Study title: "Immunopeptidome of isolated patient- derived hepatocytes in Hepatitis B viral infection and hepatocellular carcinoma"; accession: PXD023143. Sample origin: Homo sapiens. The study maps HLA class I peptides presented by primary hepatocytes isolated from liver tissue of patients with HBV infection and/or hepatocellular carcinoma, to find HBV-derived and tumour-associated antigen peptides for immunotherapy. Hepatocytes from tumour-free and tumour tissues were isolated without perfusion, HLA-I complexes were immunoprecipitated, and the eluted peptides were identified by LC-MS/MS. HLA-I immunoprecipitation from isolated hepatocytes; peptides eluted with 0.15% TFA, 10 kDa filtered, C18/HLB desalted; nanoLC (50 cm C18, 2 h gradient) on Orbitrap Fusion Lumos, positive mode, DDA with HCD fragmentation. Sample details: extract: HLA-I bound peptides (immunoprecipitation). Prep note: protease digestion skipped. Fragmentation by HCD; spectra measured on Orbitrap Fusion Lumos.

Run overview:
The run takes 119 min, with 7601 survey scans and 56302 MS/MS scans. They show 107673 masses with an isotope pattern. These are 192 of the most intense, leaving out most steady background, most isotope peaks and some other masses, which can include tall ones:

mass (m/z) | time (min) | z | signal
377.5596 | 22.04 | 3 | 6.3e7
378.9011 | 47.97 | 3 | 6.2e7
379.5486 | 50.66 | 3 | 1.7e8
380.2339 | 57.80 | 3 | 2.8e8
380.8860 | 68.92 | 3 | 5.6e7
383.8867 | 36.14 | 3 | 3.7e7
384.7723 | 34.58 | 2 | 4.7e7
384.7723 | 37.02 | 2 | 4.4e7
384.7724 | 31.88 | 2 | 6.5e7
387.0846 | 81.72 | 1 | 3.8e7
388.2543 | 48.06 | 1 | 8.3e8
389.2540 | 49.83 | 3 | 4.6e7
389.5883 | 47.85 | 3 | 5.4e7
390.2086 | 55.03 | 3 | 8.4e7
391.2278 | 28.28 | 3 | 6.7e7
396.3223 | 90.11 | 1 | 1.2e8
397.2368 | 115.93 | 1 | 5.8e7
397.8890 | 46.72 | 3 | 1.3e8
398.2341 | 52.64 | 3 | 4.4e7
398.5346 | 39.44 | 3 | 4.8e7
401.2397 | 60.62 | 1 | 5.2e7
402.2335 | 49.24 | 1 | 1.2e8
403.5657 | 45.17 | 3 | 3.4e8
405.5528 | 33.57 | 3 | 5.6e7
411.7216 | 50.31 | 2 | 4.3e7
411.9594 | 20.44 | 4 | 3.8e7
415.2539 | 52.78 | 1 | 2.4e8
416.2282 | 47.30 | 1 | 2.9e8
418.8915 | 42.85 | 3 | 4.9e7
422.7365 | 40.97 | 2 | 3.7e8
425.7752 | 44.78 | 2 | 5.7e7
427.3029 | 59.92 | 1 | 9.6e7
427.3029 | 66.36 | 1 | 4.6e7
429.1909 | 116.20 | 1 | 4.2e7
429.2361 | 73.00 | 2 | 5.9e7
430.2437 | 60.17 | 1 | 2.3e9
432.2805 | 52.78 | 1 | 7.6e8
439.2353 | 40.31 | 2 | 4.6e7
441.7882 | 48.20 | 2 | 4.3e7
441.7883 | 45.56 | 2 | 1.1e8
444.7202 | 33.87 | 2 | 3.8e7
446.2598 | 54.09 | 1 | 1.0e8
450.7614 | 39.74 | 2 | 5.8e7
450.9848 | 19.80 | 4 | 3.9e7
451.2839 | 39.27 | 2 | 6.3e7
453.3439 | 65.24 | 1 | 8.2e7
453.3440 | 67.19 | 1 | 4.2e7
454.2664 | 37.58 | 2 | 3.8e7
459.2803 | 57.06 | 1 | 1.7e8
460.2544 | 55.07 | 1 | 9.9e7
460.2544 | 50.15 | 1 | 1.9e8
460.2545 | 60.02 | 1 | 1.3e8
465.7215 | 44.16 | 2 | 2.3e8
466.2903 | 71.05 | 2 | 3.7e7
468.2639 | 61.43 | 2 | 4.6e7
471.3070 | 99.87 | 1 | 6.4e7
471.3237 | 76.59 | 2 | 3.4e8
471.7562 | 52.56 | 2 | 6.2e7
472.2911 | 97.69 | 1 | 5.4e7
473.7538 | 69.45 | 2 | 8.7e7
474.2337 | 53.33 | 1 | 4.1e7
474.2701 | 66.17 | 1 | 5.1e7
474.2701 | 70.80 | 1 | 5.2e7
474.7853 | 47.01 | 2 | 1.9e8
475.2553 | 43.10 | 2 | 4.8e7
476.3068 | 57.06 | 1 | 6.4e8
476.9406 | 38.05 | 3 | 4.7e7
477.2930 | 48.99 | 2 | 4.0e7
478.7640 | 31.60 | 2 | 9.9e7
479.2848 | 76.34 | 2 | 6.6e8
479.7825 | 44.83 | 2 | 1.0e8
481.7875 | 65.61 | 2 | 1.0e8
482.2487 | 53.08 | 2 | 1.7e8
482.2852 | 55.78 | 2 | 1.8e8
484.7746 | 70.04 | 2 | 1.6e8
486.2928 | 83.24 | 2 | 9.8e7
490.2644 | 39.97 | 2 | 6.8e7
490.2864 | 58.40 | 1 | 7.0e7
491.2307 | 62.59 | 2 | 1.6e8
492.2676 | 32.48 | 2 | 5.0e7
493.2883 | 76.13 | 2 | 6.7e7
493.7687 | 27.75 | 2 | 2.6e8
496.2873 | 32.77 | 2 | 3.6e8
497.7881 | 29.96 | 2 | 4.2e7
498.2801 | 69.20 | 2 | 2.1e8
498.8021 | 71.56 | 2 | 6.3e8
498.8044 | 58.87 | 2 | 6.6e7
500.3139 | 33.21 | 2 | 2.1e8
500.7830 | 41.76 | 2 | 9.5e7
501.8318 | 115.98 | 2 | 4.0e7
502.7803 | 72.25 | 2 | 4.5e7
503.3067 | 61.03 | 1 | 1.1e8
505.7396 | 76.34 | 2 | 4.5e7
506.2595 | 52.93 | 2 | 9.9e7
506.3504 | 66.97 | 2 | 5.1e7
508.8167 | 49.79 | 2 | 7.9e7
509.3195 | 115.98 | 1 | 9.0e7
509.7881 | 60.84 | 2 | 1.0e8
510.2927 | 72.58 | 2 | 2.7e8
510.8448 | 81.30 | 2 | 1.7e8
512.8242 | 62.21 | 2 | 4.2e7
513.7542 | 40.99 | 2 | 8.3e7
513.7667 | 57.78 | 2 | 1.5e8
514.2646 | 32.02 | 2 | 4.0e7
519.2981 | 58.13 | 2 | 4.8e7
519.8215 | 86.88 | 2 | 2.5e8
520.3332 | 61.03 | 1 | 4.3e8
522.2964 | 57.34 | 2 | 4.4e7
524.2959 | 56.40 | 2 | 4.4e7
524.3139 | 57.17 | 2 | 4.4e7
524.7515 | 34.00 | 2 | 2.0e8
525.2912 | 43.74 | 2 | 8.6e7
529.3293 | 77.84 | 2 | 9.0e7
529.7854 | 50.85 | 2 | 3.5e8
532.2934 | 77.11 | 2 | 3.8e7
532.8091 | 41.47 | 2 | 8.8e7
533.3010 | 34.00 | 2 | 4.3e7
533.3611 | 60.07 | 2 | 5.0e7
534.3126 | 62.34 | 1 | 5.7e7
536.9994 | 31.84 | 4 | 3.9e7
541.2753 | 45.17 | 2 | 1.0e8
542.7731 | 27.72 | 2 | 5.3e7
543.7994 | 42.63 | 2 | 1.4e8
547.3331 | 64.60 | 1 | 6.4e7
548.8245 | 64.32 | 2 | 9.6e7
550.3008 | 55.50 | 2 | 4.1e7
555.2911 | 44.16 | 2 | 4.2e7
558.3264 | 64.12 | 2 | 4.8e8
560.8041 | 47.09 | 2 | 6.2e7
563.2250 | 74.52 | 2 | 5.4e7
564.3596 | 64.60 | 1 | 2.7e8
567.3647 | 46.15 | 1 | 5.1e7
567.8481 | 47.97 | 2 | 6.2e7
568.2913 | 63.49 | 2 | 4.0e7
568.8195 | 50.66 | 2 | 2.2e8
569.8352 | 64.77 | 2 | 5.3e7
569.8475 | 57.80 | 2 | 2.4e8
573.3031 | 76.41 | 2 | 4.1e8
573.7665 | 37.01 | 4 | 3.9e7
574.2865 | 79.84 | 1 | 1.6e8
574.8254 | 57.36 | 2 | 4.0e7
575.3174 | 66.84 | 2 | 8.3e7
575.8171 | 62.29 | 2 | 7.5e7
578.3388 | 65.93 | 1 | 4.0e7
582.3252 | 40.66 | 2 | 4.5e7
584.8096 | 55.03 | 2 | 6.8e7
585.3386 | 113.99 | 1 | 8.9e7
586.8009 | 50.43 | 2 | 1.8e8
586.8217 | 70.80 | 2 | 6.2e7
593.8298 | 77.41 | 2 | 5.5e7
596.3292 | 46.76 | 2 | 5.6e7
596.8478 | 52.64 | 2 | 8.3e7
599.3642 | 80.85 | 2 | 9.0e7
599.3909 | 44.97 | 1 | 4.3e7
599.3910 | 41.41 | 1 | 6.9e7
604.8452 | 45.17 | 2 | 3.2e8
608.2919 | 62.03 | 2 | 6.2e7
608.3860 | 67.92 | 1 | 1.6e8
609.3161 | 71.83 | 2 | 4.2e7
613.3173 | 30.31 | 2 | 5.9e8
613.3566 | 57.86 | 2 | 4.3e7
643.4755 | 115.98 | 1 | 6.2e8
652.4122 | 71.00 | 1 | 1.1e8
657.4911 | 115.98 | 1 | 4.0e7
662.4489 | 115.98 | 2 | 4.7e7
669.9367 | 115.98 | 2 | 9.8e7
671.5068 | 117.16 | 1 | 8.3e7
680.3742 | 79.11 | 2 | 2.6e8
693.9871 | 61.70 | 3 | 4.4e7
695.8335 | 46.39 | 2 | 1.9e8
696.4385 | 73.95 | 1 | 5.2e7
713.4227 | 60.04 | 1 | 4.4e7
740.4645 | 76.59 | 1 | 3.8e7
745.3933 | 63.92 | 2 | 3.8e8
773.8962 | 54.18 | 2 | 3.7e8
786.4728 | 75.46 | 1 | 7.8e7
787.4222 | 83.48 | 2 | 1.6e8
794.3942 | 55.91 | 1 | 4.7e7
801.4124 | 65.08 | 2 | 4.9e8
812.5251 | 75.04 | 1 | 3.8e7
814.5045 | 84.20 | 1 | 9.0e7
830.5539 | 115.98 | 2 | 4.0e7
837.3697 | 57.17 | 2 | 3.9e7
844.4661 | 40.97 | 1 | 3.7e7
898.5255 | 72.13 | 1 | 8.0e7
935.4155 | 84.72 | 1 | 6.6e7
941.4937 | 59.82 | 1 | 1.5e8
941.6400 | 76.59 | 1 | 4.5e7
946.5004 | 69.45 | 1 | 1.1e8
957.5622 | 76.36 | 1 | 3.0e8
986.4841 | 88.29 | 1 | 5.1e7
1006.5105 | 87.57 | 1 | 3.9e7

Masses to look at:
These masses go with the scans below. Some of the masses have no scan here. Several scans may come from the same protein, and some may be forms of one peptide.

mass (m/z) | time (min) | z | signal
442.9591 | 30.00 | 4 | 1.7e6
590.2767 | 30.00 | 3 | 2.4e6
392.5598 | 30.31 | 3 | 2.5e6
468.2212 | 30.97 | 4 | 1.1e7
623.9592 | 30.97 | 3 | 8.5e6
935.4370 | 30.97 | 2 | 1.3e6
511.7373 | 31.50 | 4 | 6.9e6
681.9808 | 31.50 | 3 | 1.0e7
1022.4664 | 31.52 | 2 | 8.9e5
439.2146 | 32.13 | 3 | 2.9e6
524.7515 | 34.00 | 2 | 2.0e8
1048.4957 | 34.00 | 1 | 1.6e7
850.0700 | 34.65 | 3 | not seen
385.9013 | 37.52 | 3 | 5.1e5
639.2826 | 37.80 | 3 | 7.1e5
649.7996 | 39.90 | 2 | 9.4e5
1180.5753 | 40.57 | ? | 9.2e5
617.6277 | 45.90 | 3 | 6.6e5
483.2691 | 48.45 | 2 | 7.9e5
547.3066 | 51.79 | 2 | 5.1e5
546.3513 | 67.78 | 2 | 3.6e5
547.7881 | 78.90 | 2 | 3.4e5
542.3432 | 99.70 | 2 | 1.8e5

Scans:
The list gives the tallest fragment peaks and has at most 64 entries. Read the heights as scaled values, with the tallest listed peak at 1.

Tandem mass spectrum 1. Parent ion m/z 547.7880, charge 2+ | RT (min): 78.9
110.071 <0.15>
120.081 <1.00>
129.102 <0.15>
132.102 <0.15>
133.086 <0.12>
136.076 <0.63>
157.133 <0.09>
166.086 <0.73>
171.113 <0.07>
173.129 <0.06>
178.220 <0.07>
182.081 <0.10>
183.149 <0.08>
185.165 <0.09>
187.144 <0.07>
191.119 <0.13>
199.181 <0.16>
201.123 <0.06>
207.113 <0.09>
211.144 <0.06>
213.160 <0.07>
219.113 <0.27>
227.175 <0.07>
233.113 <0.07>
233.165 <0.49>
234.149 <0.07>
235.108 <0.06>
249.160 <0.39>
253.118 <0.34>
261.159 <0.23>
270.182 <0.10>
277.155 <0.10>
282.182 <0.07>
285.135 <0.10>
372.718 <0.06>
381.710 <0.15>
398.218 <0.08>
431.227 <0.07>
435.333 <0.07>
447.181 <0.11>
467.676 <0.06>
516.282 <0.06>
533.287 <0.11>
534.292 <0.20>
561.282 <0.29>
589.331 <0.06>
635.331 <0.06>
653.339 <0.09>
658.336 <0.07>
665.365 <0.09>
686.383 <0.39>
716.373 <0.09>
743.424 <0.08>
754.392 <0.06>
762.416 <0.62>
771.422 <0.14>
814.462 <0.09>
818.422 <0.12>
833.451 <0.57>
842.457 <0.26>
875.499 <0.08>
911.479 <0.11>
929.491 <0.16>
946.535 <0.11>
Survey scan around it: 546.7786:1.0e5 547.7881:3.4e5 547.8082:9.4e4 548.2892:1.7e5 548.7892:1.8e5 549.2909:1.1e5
Peak annotations: y1 166.086 | y2 253.118 | y5 534.292 | y7 818.422 | b2 277.155 | b4 561.282 | b5 658.336 | b6 771.422 | b7 842.457 | b8 929.491 | y2-H2O 235.108 | y5-H2O 516.282 | y6-H2O 653.339 | b8-H2O 911.479 | a2 249.160 | a4 533.287 | a6 743.424 | a7 814.462 | PI-CO internal 183.149 | PI internal 211.144 | LF-CO internal 233.165 | LF internal 261.159 | PIA internal 282.182 | FH internal 285.135 | LFH internal 398.218 | imm(H) 110.071 | imm(F) 120.081 | imm(Y) 136.076
Peptide call: YLFHPIASF, almost certain, 99%

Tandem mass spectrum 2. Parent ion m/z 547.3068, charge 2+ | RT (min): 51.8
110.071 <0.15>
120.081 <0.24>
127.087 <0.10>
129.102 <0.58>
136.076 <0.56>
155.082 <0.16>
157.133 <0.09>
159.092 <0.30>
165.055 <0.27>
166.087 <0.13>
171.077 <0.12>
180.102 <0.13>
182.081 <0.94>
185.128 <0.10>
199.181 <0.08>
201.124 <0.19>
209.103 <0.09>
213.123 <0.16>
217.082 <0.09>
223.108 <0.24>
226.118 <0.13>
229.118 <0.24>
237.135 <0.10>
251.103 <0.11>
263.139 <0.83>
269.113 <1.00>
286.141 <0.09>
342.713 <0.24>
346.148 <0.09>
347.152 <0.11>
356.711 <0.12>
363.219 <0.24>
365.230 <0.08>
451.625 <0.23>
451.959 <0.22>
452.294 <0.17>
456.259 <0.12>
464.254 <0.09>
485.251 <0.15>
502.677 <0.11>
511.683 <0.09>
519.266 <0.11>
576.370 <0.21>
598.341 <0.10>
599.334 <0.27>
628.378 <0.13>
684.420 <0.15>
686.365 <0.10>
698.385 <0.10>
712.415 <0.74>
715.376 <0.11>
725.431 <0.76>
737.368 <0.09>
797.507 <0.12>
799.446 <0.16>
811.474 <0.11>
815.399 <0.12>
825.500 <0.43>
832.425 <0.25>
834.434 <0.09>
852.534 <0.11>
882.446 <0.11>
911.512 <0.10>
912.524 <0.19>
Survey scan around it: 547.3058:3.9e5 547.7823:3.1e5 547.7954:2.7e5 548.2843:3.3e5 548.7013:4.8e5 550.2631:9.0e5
Peak annotations: y1 182.081 | y2 269.113 | b3 365.230 | b5 599.334 | b6 712.415 | b6^2 356.711 | b7 825.500 | b8 912.524 | y2-H2O 251.103 | a6 684.420 | a7 797.507 | HAYI internal 485.251 | imm(H) 110.071 | imm(Y) 136.076
Peptide call: KVHAYIISY, highly likely, 90%

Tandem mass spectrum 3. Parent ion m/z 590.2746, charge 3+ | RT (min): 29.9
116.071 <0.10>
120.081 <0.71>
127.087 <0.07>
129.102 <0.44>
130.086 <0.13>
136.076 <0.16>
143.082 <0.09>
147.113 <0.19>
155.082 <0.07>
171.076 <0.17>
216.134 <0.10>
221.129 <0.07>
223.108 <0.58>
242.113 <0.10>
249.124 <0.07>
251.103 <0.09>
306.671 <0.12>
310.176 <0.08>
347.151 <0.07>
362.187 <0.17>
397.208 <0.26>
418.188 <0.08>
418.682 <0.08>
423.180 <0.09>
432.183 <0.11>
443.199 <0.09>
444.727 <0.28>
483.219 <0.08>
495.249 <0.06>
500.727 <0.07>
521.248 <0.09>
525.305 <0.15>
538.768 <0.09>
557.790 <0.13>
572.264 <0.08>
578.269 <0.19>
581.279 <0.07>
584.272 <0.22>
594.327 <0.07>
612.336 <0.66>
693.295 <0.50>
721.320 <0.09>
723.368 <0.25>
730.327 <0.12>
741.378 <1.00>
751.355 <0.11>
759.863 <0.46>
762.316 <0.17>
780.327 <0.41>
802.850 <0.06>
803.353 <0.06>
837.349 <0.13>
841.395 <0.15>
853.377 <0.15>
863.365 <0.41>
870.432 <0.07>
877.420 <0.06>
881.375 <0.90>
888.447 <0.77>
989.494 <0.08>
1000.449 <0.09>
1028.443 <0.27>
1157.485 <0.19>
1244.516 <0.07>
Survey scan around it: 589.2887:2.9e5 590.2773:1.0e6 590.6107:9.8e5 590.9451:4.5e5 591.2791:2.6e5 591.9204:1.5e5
Peak annotations: y1 147.113 | y2 310.176 | y3 397.208 | y4 525.305 | y5 612.336 | y5^2 306.671 | y6 741.378 | y7 888.447 | y7^2 444.727 | y8 989.494 | y8^2 495.249 | y9^2 538.768 | y13^2 759.863 | y14^2 841.395 | b2 251.103 | b4 521.248 | b5 578.269 | b6 693.295 | b6^2 347.151 | b7 780.327 | b8 881.375 | b9 1028.443 | b10 1157.485 | b11 1244.516 | b13^2 730.327 | y1-H2O 129.102 | y1-NH3 130.086 | y5-H2O 594.327 | y6-H2O 723.368 | y6-H2O^2 362.187 | y7-H2O 870.432 | y13-NH3^2 751.355 | b7-H2O 762.316 | b8-H2O 863.365 | b8-H2O^2 432.183 | b13-H2O^2 721.320 | b14-H2O^2 802.850 | a2 223.108 | a8 853.377 | a9 1000.449 | precursor-H2O^3 584.272 | SK internal 216.134 | TF-CO internal 221.129 | TF internal 249.124 | NRGD internal 443.199 | imm(F) 120.081 | imm(Y) 136.076 | b14-H2O^2 M+1 803.353
Peptide call: SYNRGDSTFESKSYK, almost certain, 99%

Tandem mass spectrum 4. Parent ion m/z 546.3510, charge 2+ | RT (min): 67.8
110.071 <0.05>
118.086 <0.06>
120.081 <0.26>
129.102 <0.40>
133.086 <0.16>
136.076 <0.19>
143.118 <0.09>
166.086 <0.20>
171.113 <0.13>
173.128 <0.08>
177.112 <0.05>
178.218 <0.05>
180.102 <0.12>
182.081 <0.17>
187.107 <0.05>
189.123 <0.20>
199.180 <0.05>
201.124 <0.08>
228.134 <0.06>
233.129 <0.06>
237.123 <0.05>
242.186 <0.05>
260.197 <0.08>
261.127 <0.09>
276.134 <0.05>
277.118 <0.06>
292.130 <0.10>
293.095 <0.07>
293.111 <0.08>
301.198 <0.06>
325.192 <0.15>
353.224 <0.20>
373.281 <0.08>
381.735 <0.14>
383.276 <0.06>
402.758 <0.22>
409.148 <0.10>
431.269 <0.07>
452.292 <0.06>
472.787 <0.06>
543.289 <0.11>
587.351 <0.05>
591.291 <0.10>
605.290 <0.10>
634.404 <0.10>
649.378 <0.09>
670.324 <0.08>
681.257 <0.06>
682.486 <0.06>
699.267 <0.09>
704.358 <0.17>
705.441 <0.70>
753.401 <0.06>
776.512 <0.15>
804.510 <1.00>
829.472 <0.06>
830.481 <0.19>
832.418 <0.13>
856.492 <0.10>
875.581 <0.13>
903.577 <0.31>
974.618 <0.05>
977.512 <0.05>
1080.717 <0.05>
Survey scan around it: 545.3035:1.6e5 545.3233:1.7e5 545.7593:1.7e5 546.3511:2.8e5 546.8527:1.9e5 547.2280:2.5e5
Peak annotations: y1 118.086 | y2 189.123 | b3 383.276 | b6 634.404 | b7 705.441 | b7^2 353.224 | b8 804.510 | b8^2 402.758 | b9 903.577 | b9^2 452.292 | b10 974.618 | y2-H2O 171.113 | a8 776.512 | a9 875.581 | GAV internal 228.134
Peptide call: RLLPPGAVVAV, almost certain, 99%

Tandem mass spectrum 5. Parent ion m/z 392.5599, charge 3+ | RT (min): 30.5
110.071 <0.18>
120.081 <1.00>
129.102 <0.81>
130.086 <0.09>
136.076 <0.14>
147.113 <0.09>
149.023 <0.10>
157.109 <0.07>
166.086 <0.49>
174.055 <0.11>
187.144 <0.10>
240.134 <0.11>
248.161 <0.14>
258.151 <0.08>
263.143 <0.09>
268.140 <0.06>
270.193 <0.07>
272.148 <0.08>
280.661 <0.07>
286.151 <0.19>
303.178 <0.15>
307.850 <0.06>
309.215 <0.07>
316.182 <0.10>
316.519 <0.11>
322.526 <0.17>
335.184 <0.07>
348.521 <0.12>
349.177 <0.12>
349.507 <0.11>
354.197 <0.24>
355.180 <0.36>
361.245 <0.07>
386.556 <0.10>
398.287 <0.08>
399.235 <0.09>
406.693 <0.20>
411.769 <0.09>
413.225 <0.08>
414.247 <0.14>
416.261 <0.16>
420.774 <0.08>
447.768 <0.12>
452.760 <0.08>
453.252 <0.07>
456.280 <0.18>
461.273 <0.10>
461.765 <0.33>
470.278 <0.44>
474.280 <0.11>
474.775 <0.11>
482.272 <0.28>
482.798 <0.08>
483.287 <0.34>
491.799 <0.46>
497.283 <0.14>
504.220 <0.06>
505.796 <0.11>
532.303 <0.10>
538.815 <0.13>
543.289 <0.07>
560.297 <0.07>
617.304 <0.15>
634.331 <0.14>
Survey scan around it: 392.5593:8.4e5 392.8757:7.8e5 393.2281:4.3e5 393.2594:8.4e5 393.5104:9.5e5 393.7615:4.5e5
Peak annotations: y1 166.086 | b3 413.225 | b7^2 470.278 | b8^2 505.796 | b7-H2O^2 461.273 | b7-NH3^2 461.765 | b8-NH3^2 497.283 | precursor-H2O^3 386.556 | KRL internal 398.287 | RLE internal 399.235 | imm(F) 120.081
Peptide call: QQRKRLEAF, more likely than not, 75% or another sequence or form, less likely, 25%

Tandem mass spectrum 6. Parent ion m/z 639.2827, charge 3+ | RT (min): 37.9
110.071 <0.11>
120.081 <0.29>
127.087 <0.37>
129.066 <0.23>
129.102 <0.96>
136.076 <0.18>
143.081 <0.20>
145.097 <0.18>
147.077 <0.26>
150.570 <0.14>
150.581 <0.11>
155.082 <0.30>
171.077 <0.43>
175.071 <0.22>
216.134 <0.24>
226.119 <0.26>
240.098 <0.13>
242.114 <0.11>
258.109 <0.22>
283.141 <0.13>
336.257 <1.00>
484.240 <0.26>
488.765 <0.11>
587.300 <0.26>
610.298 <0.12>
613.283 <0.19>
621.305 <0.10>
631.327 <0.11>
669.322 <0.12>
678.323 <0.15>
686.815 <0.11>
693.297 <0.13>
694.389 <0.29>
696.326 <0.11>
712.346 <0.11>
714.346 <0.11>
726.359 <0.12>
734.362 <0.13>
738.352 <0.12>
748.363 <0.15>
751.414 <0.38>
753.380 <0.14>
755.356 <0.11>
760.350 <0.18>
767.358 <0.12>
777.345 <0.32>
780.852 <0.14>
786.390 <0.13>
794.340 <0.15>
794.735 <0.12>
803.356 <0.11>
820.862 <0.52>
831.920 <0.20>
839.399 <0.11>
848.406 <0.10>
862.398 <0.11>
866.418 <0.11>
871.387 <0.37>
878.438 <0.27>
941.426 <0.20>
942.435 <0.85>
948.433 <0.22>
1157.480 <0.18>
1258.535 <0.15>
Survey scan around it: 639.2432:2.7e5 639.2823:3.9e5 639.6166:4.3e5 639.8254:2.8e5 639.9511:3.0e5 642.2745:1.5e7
Peak annotations: y4 484.240 | y5 613.283 | y6 760.350 | y8 948.433 | y13^2 777.345 | y14^2 820.862 | y15^2 871.387 | b2 175.071 | y12-H2O^2 686.815 | b3-H2O 258.109 | a2 147.077 | imm(F) 120.081 | imm(Y) 136.076
Peptide call: SSTSYNRGDSTFESKSY, highly likely, 90%

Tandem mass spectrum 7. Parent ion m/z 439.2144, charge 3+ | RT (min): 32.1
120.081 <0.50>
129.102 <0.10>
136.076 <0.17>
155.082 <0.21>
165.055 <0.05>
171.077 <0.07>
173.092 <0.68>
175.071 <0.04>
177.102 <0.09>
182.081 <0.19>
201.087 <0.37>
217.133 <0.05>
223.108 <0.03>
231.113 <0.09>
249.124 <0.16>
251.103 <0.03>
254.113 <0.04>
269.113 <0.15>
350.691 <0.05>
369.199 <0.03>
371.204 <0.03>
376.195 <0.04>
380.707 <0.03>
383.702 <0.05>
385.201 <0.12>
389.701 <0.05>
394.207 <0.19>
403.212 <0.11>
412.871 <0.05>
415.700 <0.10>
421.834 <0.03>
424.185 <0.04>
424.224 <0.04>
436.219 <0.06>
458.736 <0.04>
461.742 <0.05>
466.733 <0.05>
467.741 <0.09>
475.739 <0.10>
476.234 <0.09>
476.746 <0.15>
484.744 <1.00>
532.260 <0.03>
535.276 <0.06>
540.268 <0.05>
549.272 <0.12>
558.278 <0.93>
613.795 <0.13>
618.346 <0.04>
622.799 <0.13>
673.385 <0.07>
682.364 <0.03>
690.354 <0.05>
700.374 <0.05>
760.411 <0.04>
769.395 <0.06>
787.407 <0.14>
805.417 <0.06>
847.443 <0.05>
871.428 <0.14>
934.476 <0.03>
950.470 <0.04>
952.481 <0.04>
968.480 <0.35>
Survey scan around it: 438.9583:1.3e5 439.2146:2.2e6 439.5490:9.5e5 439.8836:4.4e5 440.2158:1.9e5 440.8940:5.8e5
Peak annotations: y1 182.081 | y2 269.113 | y8 871.428 | y8^2 436.219 | y9 968.480 | y9^2 484.744 | y10^2 558.278 | y11^2 622.799 | b2 201.087 | y2-H2O 251.103 | y9-H2O 950.470 | y9-H2O^2 475.739 | y9-NH3^2 476.234 | y10-H2O^2 549.272 | y11-H2O^2 613.795 | a2 173.092 | SS internal 175.071 | imm(F) 120.081 | imm(Y) 136.076
Peptide call: AEFPSRGKSSSY, almost certain, 99%

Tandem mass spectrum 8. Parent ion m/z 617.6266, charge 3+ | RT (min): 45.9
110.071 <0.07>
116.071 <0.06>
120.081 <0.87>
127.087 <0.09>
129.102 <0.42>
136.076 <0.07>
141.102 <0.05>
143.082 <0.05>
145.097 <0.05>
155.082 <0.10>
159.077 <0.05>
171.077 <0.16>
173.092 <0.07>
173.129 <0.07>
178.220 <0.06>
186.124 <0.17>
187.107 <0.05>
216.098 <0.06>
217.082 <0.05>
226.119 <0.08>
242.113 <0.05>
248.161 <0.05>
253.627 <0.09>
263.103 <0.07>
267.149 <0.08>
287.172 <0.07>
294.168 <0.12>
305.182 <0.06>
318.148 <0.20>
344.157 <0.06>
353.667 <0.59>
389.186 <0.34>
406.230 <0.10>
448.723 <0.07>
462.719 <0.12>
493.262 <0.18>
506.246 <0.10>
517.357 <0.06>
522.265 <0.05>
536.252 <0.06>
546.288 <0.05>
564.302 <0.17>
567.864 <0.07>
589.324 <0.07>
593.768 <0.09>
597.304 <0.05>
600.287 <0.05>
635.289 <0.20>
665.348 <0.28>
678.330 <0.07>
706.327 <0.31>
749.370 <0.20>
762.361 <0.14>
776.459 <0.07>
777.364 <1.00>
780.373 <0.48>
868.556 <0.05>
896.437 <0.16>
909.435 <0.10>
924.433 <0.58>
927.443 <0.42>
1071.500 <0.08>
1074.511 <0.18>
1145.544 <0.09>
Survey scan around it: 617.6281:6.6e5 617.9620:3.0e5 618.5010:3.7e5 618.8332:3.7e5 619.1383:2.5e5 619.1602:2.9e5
Peak annotations: y2 248.161 | y3 305.182 | y4 406.230 | y5 493.262 | y6 564.302 | y7 665.348 | y8 780.373 | y9 927.443 | y10 1074.511 | y11 1145.544 | b2 294.168 | b4 506.246 | b4^2 253.627 | b5 635.289 | b5^2 318.148 | b6 706.327 | b6^2 353.667 | b7 777.364 | b7^2 389.186 | b8 924.433 | b8^2 462.719 | b9 1071.500 | b9^2 536.252 | b10^2 593.768 | y2-NH3^2 116.071 | y3-H2O 287.172 | y6-H2O 546.288 | y8-H2O 762.361 | y9-H2O 909.435 | y12-NH3^2 600.287 | b3-H2O^2 187.107 | a6 678.330 | a7 749.370 | a8 896.437 | AA internal 143.082 | TA-CO internal 145.097 | TA-H2O internal 155.082 | AS internal 159.077 | TA internal 173.092 | GK internal 186.124 | DT internal 217.082 | FD internal 263.103 | imm(H) 110.071 | imm(F) 120.081
Peptide call: RHPDEAAFFDTASTGKT, almost certain, 99%

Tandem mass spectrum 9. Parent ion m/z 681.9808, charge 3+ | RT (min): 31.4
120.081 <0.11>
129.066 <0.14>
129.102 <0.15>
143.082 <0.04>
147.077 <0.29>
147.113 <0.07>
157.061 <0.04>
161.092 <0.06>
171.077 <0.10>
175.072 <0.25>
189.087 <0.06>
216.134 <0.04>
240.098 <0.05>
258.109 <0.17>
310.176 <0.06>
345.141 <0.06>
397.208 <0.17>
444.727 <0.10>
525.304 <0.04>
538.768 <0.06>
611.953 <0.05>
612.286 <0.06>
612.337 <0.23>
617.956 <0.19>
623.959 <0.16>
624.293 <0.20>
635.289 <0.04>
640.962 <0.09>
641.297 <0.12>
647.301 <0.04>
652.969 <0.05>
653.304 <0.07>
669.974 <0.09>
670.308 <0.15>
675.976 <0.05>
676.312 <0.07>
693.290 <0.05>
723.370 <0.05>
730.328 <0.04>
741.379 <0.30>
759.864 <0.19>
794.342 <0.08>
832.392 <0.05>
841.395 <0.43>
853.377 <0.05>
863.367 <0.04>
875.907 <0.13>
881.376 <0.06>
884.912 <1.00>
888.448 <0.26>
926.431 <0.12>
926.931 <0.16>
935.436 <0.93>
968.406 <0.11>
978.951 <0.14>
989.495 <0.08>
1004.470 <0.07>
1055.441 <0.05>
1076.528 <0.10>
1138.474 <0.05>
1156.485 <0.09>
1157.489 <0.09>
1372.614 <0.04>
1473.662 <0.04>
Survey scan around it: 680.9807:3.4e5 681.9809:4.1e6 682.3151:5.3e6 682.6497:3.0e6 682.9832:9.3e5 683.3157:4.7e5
Relative to scan 6, the neutral mass is about 128.09 Da heavier. Recurring here: that scan's b2. Shifted by that mass, divided by the ion's charge: scan 6's y4 to 612.337 (y5 here), y5 to 741.379 (y6 here), y6 to 888.448 (y7 here), y8 to 1076.528 (y9 here), y13^2 to 841.395 (y14^2 here).
Peak annotations: y1 147.113 | y2 310.176 | y3 397.208 | y4 525.304 | y5 612.337 | y6 741.379 | y7 888.448 | y7^2 444.727 | y8 989.495 | y9 1076.528 | y9^2 538.768 | y13^2 759.864 | y14^2 841.395 | y15^2 884.912 | y16^2 935.436 | y16^3 623.959 | y17^2 978.951 | y17^3 652.969 | b2 175.072 | b8 853.377 | b9 968.406 | b10 1055.441 | b11 1156.485 | y1-H2O 129.102 | y6-H2O 723.370 | y14-H2O^2 832.392 | y15-H2O^2 875.907 | y16-H2O^2 926.431 | y16-NH3^2 926.931 | b2-H2O 157.061 | b3-H2O 258.109 | b4-H2O 345.141 | b11-H2O 1138.474 | a2 147.077 | precursor-H2O^3 675.976 | precursor-NH3^3 676.312 | ST-CO internal 161.092 | ST-H2O internal 171.077 | ST internal 189.087 | SK internal 216.134 | imm(F) 120.081 | y16^3 M+1 624.293 | y17^3 M+1 653.304 | b11 M+1 1157.489
Peptide call: SSTSYNRGDSTFESKSYK, almost certain, 99%

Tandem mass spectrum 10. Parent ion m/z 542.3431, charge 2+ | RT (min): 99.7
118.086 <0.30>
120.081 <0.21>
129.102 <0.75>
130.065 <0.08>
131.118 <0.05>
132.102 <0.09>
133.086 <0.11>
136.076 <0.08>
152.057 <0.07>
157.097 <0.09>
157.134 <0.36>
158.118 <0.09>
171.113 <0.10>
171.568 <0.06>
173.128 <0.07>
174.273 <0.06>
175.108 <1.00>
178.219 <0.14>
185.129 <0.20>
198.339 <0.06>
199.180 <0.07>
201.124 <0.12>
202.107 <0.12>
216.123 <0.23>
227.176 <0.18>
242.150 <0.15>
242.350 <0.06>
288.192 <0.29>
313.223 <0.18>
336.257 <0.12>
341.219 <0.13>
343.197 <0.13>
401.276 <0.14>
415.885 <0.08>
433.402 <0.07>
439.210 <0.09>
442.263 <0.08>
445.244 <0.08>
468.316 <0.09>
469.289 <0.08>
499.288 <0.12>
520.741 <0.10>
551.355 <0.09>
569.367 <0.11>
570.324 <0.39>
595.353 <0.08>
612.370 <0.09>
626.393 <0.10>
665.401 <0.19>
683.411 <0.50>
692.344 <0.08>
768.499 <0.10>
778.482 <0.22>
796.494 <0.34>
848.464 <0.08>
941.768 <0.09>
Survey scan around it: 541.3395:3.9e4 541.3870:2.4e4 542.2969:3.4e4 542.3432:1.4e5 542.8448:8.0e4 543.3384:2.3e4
Peak annotations: y1 118.086 | y2 175.108 | y3 288.192 | y4 401.276 | b2 185.129 | b3 242.150 | b4 341.219 | b5 442.263 | b6 570.324 | b7 683.411 | b8 796.494 | y2-H2O 157.097 | b7-H2O 665.401 | b8-H2O 778.482 | a2 157.134 | a4 313.223 | a8 768.499 | LG internal 171.113 | VT-CO internal 173.128 | IL-CO internal 199.180 | VT internal 201.124 | IL internal 227.176 | TQI internal 343.197 | QILL internal 468.316
Peptide call: ALGVTQILLGV, almost certain, 99%

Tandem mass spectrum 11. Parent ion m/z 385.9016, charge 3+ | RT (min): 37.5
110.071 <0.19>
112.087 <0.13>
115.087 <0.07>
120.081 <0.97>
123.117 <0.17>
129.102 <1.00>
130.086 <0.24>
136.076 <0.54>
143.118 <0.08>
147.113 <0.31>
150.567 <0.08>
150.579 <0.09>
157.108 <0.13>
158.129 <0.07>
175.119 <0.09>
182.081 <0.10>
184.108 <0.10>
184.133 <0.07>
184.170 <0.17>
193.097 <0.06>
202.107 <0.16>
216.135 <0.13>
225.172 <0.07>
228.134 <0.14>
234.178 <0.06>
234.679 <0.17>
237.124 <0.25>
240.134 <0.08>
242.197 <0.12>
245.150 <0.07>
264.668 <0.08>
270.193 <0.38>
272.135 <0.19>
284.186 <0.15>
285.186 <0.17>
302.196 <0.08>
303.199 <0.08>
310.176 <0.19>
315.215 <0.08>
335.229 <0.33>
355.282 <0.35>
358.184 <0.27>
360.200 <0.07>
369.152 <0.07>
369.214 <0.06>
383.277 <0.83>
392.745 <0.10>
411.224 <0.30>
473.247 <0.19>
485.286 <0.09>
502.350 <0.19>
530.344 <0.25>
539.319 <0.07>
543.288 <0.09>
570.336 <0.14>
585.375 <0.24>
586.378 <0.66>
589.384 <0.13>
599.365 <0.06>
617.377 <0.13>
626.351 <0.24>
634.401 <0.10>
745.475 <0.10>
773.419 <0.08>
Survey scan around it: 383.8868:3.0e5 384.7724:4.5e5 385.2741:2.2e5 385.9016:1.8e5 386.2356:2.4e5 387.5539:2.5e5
Peak annotations: y1 147.113 | y2 310.176 | y3 411.224 | y4 539.319 | y5 626.351 | y6 773.419 | b2 270.193 | b3 383.277 | b4 530.344 | b5 617.377 | b6 745.475 | y1-H2O 129.102 | y1-NH3 130.086 | b5-H2O 599.365 | a2 242.197 | a3 355.282 | a4 502.350 | a5 589.384 | SK internal 216.135 | imm(R-NH3) 112.087 | imm(F) 120.081 | imm(Y) 136.076
Peptide call: RLLFSKTYK, almost certain, 99%

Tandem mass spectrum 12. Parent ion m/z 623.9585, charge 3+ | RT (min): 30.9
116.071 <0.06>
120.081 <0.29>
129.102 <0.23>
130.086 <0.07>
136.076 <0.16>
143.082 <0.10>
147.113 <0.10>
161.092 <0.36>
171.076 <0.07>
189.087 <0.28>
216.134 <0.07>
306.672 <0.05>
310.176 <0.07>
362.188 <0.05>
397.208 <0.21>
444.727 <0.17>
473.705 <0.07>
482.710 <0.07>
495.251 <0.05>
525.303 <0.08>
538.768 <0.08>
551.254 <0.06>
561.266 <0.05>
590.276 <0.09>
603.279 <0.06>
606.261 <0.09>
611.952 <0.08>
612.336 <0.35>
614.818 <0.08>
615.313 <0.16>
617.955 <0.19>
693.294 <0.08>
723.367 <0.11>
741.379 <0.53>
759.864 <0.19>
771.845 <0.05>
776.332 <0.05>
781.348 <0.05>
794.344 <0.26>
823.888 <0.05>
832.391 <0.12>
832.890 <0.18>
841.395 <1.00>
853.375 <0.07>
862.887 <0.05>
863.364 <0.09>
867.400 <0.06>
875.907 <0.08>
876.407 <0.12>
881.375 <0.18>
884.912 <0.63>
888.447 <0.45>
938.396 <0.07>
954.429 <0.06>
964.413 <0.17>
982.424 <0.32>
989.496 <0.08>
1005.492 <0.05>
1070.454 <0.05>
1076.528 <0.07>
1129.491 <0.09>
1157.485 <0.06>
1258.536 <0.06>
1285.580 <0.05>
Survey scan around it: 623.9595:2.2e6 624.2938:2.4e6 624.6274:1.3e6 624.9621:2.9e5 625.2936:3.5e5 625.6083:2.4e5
Compared with scan 3, the neutral mass is about 101.05 Da heavier. Shared peaks include scan 3's y6, y7, y7^2, y8, y8^2, y9^2, y13^2 and y14^2. Moved by the same mass: that scan's b6 to 794.344 (b7 here), b7 to 881.375 (b8 here), b8 to 982.424 (b9 here), b9 to 1129.491 (b10 here), b10 to 1258.536 (b11 here).
Peak annotations: y1 147.113 | y2 310.176 | y3 397.208 | y4 525.303 | y5 612.336 | y5^2 306.672 | y6 741.379 | y7 888.447 | y7^2 444.727 | y8 989.496 | y8^2 495.251 | y9 1076.528 | y9^2 538.768 | y13^2 759.864 | y14^2 841.395 | y14^3 561.266 | y15^2 884.912 | y15^3 590.276 | b2 189.087 | b7 794.344 | b8 881.375 | b9 982.424 | b10 1129.491 | b11 1258.536 | y1-H2O 129.102 | y1-NH3 130.086 | y6-H2O 723.367 | y6-H2O^2 362.188 | y14-H2O^2 832.391 | y14-NH3^2 832.890 | y15-H2O^2 875.907 | b2-H2O 171.076 | b7-H2O 776.332 | b8-H2O 863.364 | b9-H2O 964.413 | b9-H2O^2 482.710 | b14-H2O^2 771.845 | b15-H2O^2 853.375 | a2 161.092 | a9 954.429 | precursor-H2O^3 617.955 | SK internal 216.134 | imm(F) 120.081 | imm(Y) 136.076 | y15-H2O^2 M+1 876.407
Peptide call: TSYNRGDSTFESKSYK, almost certain, 99%

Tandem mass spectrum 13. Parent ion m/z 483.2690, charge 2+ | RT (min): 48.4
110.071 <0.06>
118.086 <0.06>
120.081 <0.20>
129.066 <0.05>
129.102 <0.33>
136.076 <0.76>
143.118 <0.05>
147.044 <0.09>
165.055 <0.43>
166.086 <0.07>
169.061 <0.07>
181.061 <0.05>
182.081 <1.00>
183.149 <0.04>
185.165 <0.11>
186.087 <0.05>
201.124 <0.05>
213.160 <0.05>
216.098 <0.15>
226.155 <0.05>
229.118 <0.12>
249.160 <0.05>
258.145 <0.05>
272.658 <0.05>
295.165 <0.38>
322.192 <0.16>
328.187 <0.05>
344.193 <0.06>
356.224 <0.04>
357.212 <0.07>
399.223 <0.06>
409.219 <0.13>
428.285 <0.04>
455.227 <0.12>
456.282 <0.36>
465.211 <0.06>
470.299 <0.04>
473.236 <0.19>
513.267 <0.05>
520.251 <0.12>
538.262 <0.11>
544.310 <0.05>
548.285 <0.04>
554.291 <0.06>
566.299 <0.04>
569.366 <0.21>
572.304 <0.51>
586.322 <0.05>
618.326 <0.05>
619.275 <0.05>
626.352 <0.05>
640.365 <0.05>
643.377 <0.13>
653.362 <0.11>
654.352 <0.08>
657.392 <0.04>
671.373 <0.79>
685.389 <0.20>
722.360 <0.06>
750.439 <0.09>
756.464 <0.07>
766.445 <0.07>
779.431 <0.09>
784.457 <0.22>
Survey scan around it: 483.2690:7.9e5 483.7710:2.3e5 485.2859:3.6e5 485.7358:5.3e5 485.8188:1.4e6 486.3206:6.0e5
Peak annotations: y1 182.081 | y2 295.165 | y6 750.439 | b2 216.098 | b3 344.193 | b4 473.236 | b5 572.304 | b6 671.373 | b7 784.457 | b4-H2O 455.227 | b5-H2O 554.291 | b6-H2O 653.362 | b6-NH3 654.352 | b7-H2O 766.445 | a5 544.310 | a6 643.377 | a7 756.464 | VL-CO internal 185.165 | EV-CO internal 201.124 | VL internal 213.160 | EV internal 229.118 | KE internal 258.145 | EVV internal 328.187 | KEV internal 357.212 | KEVV internal 456.282 | imm(Y) 136.076
Peptide call: SQKEVVLY, almost certain, 99%

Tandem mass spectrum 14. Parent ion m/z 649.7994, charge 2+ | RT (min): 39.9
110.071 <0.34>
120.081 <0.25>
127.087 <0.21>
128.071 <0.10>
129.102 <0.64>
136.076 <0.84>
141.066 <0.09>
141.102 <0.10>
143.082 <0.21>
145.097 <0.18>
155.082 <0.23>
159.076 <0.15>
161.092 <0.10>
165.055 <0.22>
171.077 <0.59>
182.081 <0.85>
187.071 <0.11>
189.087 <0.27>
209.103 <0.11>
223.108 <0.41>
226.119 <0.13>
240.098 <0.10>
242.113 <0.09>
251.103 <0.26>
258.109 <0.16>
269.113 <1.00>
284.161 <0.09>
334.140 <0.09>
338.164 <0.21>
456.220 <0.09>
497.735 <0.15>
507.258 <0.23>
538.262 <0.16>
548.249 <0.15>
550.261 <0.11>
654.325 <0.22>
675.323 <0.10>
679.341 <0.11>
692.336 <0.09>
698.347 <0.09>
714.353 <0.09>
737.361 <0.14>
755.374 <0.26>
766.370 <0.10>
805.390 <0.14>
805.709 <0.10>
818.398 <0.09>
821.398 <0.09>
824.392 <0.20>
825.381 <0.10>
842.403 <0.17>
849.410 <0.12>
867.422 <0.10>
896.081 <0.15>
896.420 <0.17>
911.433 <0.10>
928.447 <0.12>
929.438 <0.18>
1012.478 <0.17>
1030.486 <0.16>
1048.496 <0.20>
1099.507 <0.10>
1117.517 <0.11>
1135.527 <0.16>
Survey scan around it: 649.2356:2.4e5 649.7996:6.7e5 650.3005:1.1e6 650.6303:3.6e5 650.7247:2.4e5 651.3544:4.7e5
Peak annotations: y1 182.081 | y2 269.113 | y9 1048.496 | y10 1135.527 | b2 251.103 | b4 507.258 | b5 654.325 | b6 755.374 | b7 842.403 | b8 929.438 | b9 1030.486 | b10 1117.517 | b6-H2O 737.361 | b7-H2O 824.392 | b7-NH3 825.381 | b8-H2O 911.433 | b8-H2O^2 456.220 | b9-H2O 1012.478 | b10-H2O 1099.507 | b10-H2O^2 550.261 | a2 223.108 | TS-CO internal 161.092 | TS-H2O internal 171.077 | TS internal 189.087 | imm(F) 120.081 | imm(Y) 136.076
Peptide call: YSKQFTSSTSY, almost certain, 99%

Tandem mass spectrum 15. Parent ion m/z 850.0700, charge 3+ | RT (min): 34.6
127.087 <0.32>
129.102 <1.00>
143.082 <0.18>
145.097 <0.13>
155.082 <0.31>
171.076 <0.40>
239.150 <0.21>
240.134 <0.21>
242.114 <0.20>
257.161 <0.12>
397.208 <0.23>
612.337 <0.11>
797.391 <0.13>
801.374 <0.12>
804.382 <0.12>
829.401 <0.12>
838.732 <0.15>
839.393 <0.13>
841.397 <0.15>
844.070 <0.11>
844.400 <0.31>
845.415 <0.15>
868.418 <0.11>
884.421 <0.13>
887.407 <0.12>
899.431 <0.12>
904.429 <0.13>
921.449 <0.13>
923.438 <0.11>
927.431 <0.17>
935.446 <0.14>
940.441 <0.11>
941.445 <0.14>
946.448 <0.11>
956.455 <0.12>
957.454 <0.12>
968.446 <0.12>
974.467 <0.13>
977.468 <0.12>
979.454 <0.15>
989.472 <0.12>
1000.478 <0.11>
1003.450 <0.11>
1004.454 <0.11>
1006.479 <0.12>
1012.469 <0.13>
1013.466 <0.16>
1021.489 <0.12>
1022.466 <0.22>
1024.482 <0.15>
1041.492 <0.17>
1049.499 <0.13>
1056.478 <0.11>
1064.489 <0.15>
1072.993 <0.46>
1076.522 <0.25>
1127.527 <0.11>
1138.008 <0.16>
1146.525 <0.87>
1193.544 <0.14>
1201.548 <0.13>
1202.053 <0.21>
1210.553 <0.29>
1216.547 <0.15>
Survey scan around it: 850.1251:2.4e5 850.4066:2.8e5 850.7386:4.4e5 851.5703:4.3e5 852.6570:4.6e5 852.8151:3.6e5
Compared with scan 9, this peptide measures about 504.27 Da heavier. The peaks in common include scan 9's y3, y5, y9, y14^2 and y16^2.
Peak annotations: y3 397.208 | y5 612.337 | y9 1076.522 | y14^2 841.397 | y16^2 935.446 | y18^2 1022.466 | y19^2 1072.993 | y20^2 1146.525 | y21^2 1210.553 | b2 257.161 | b16^2 904.429 | b18^2 1012.469 | b21^2 1201.548 | y1-H2O 129.102 | y19-NH3^2 1064.489 | y20-NH3^2 1138.008 | y21-NH3^2 1202.053 | b2-H2O 239.150 | b2-NH3 240.134 | b9-NH3 1013.466 | b18-H2O^2 1003.450 | precursor-H2O^3 844.070 | precursor-NH3^3 844.400
Peptide call: KQFTSSTSYNRGDSTFESKSYK, almost certain, 99%

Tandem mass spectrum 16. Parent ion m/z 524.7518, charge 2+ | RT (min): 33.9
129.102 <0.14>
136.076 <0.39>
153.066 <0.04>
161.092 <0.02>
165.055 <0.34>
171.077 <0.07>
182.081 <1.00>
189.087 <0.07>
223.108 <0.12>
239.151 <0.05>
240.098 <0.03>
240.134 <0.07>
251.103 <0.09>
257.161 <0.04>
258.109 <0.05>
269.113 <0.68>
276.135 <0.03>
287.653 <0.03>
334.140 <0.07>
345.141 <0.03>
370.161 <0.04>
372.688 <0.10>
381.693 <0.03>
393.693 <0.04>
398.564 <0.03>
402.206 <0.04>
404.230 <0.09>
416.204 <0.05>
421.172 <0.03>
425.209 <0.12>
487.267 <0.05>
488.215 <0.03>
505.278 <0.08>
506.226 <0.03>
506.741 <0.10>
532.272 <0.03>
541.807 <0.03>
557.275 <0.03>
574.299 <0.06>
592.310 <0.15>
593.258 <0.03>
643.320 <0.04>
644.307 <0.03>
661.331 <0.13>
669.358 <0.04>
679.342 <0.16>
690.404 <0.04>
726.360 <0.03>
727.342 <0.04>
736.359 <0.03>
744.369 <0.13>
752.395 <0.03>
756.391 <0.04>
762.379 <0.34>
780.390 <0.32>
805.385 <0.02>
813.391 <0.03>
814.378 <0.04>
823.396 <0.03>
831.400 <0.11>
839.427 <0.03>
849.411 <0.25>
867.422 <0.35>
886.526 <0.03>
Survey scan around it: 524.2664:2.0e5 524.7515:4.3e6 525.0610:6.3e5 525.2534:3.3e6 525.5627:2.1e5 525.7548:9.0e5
Relative to scan 14, the neutral mass is about 250.10 Da lighter. Recurring here: scan 14's y1 and y2. Shifted by that mass: scan 14's b4 to 257.161 (b2 here), b5 to 404.230 (b3 here), b6 to 505.278 (b4 here), b7 to 592.310 (b5 here), b8 to 679.342 (b6 here).
Peak annotations: y1 182.081 | y2 269.113 | y3 370.161 | b2 257.161 | b3 404.230 | b4 505.278 | b5 592.310 | b6 679.342 | b7 780.390 | b8 867.422 | y2-H2O 251.103 | b2-H2O 239.151 | b2-NH3 240.134 | b4-H2O 487.267 | b5-H2O 574.299 | b5-H2O^2 287.653 | b6-H2O 661.331 | b7-H2O 762.379 | b7-H2O^2 381.693 | b8-H2O 849.411 | b8-H2O^2 425.209 | a7 752.395 | a8 839.427 | TS-CO internal 161.092 | TS-H2O internal 171.077 | TS internal 189.087 | QF internal 276.135 | imm(Y) 136.076
Peptide call: KQFTSSTSY, almost certain, 99%

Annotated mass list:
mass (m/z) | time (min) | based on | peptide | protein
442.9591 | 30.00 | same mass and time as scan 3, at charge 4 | SYNRGDSTFESKSYK | FGA
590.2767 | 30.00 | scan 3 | SYNRGDSTFESKSYK | FGA
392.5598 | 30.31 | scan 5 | QQRKRLEAF (uncertain) | MAP2K1, if the peptide is right
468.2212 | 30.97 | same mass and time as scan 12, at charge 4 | TSYNRGDSTFESKSYK | FGA
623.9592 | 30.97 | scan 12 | TSYNRGDSTFESKSYK | FGA
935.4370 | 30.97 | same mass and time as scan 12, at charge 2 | TSYNRGDSTFESKSYK | FGA
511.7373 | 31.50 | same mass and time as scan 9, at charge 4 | SSTSYNRGDSTFESKSYK | FGA
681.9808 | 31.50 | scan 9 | SSTSYNRGDSTFESKSYK | FGA
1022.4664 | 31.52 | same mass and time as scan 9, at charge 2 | SSTSYNRGDSTFESKSYK | FGA
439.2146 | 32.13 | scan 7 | AEFPSRGKSSSY | FGA
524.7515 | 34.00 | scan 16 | KQFTSSTSY | FGA
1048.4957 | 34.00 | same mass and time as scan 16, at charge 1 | KQFTSSTSY | FGA
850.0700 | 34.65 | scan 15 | KQFTSSTSYNRGDSTFESKSYK | FGA
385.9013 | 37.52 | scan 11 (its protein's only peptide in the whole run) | RLLFSKTYK | SPTLC1 (rests on one peptide)
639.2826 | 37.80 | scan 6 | SSTSYNRGDSTFESKSY | FGA
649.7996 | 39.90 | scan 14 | YSKQFTSSTSY | FGA
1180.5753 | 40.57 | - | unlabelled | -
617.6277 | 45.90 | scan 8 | RHPDEAAFFDTASTGKT | FGA
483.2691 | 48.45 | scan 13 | SQKEVVLY | CTU1
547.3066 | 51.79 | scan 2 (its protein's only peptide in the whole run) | KVHAYIISY | EHD4 (rests on one peptide)
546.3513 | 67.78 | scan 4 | RLLPPGAVVAV | CTU1
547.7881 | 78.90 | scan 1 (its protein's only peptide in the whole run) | YLFHPIASF | RNF103 (rests on one peptide)
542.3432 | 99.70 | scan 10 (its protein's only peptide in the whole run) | ALGVTQILLGV | TMEM176B (rests on one peptide)

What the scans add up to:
- Scans 3, 6, 7, 8, 9, 12, 14, 15 and 16: 9 peptides of Fibrinogen alpha chain (FGA, P02671). These scans cover residues 512-528 and 568-602 of its 866 residues.
- Scans 4 and 13: 2 peptides of Cytoplasmic tRNA 2-thiolation protein 1 (CTU1, Q7Z7A3). These scans cover residues 46-56 and 217-224 of its 348 residues.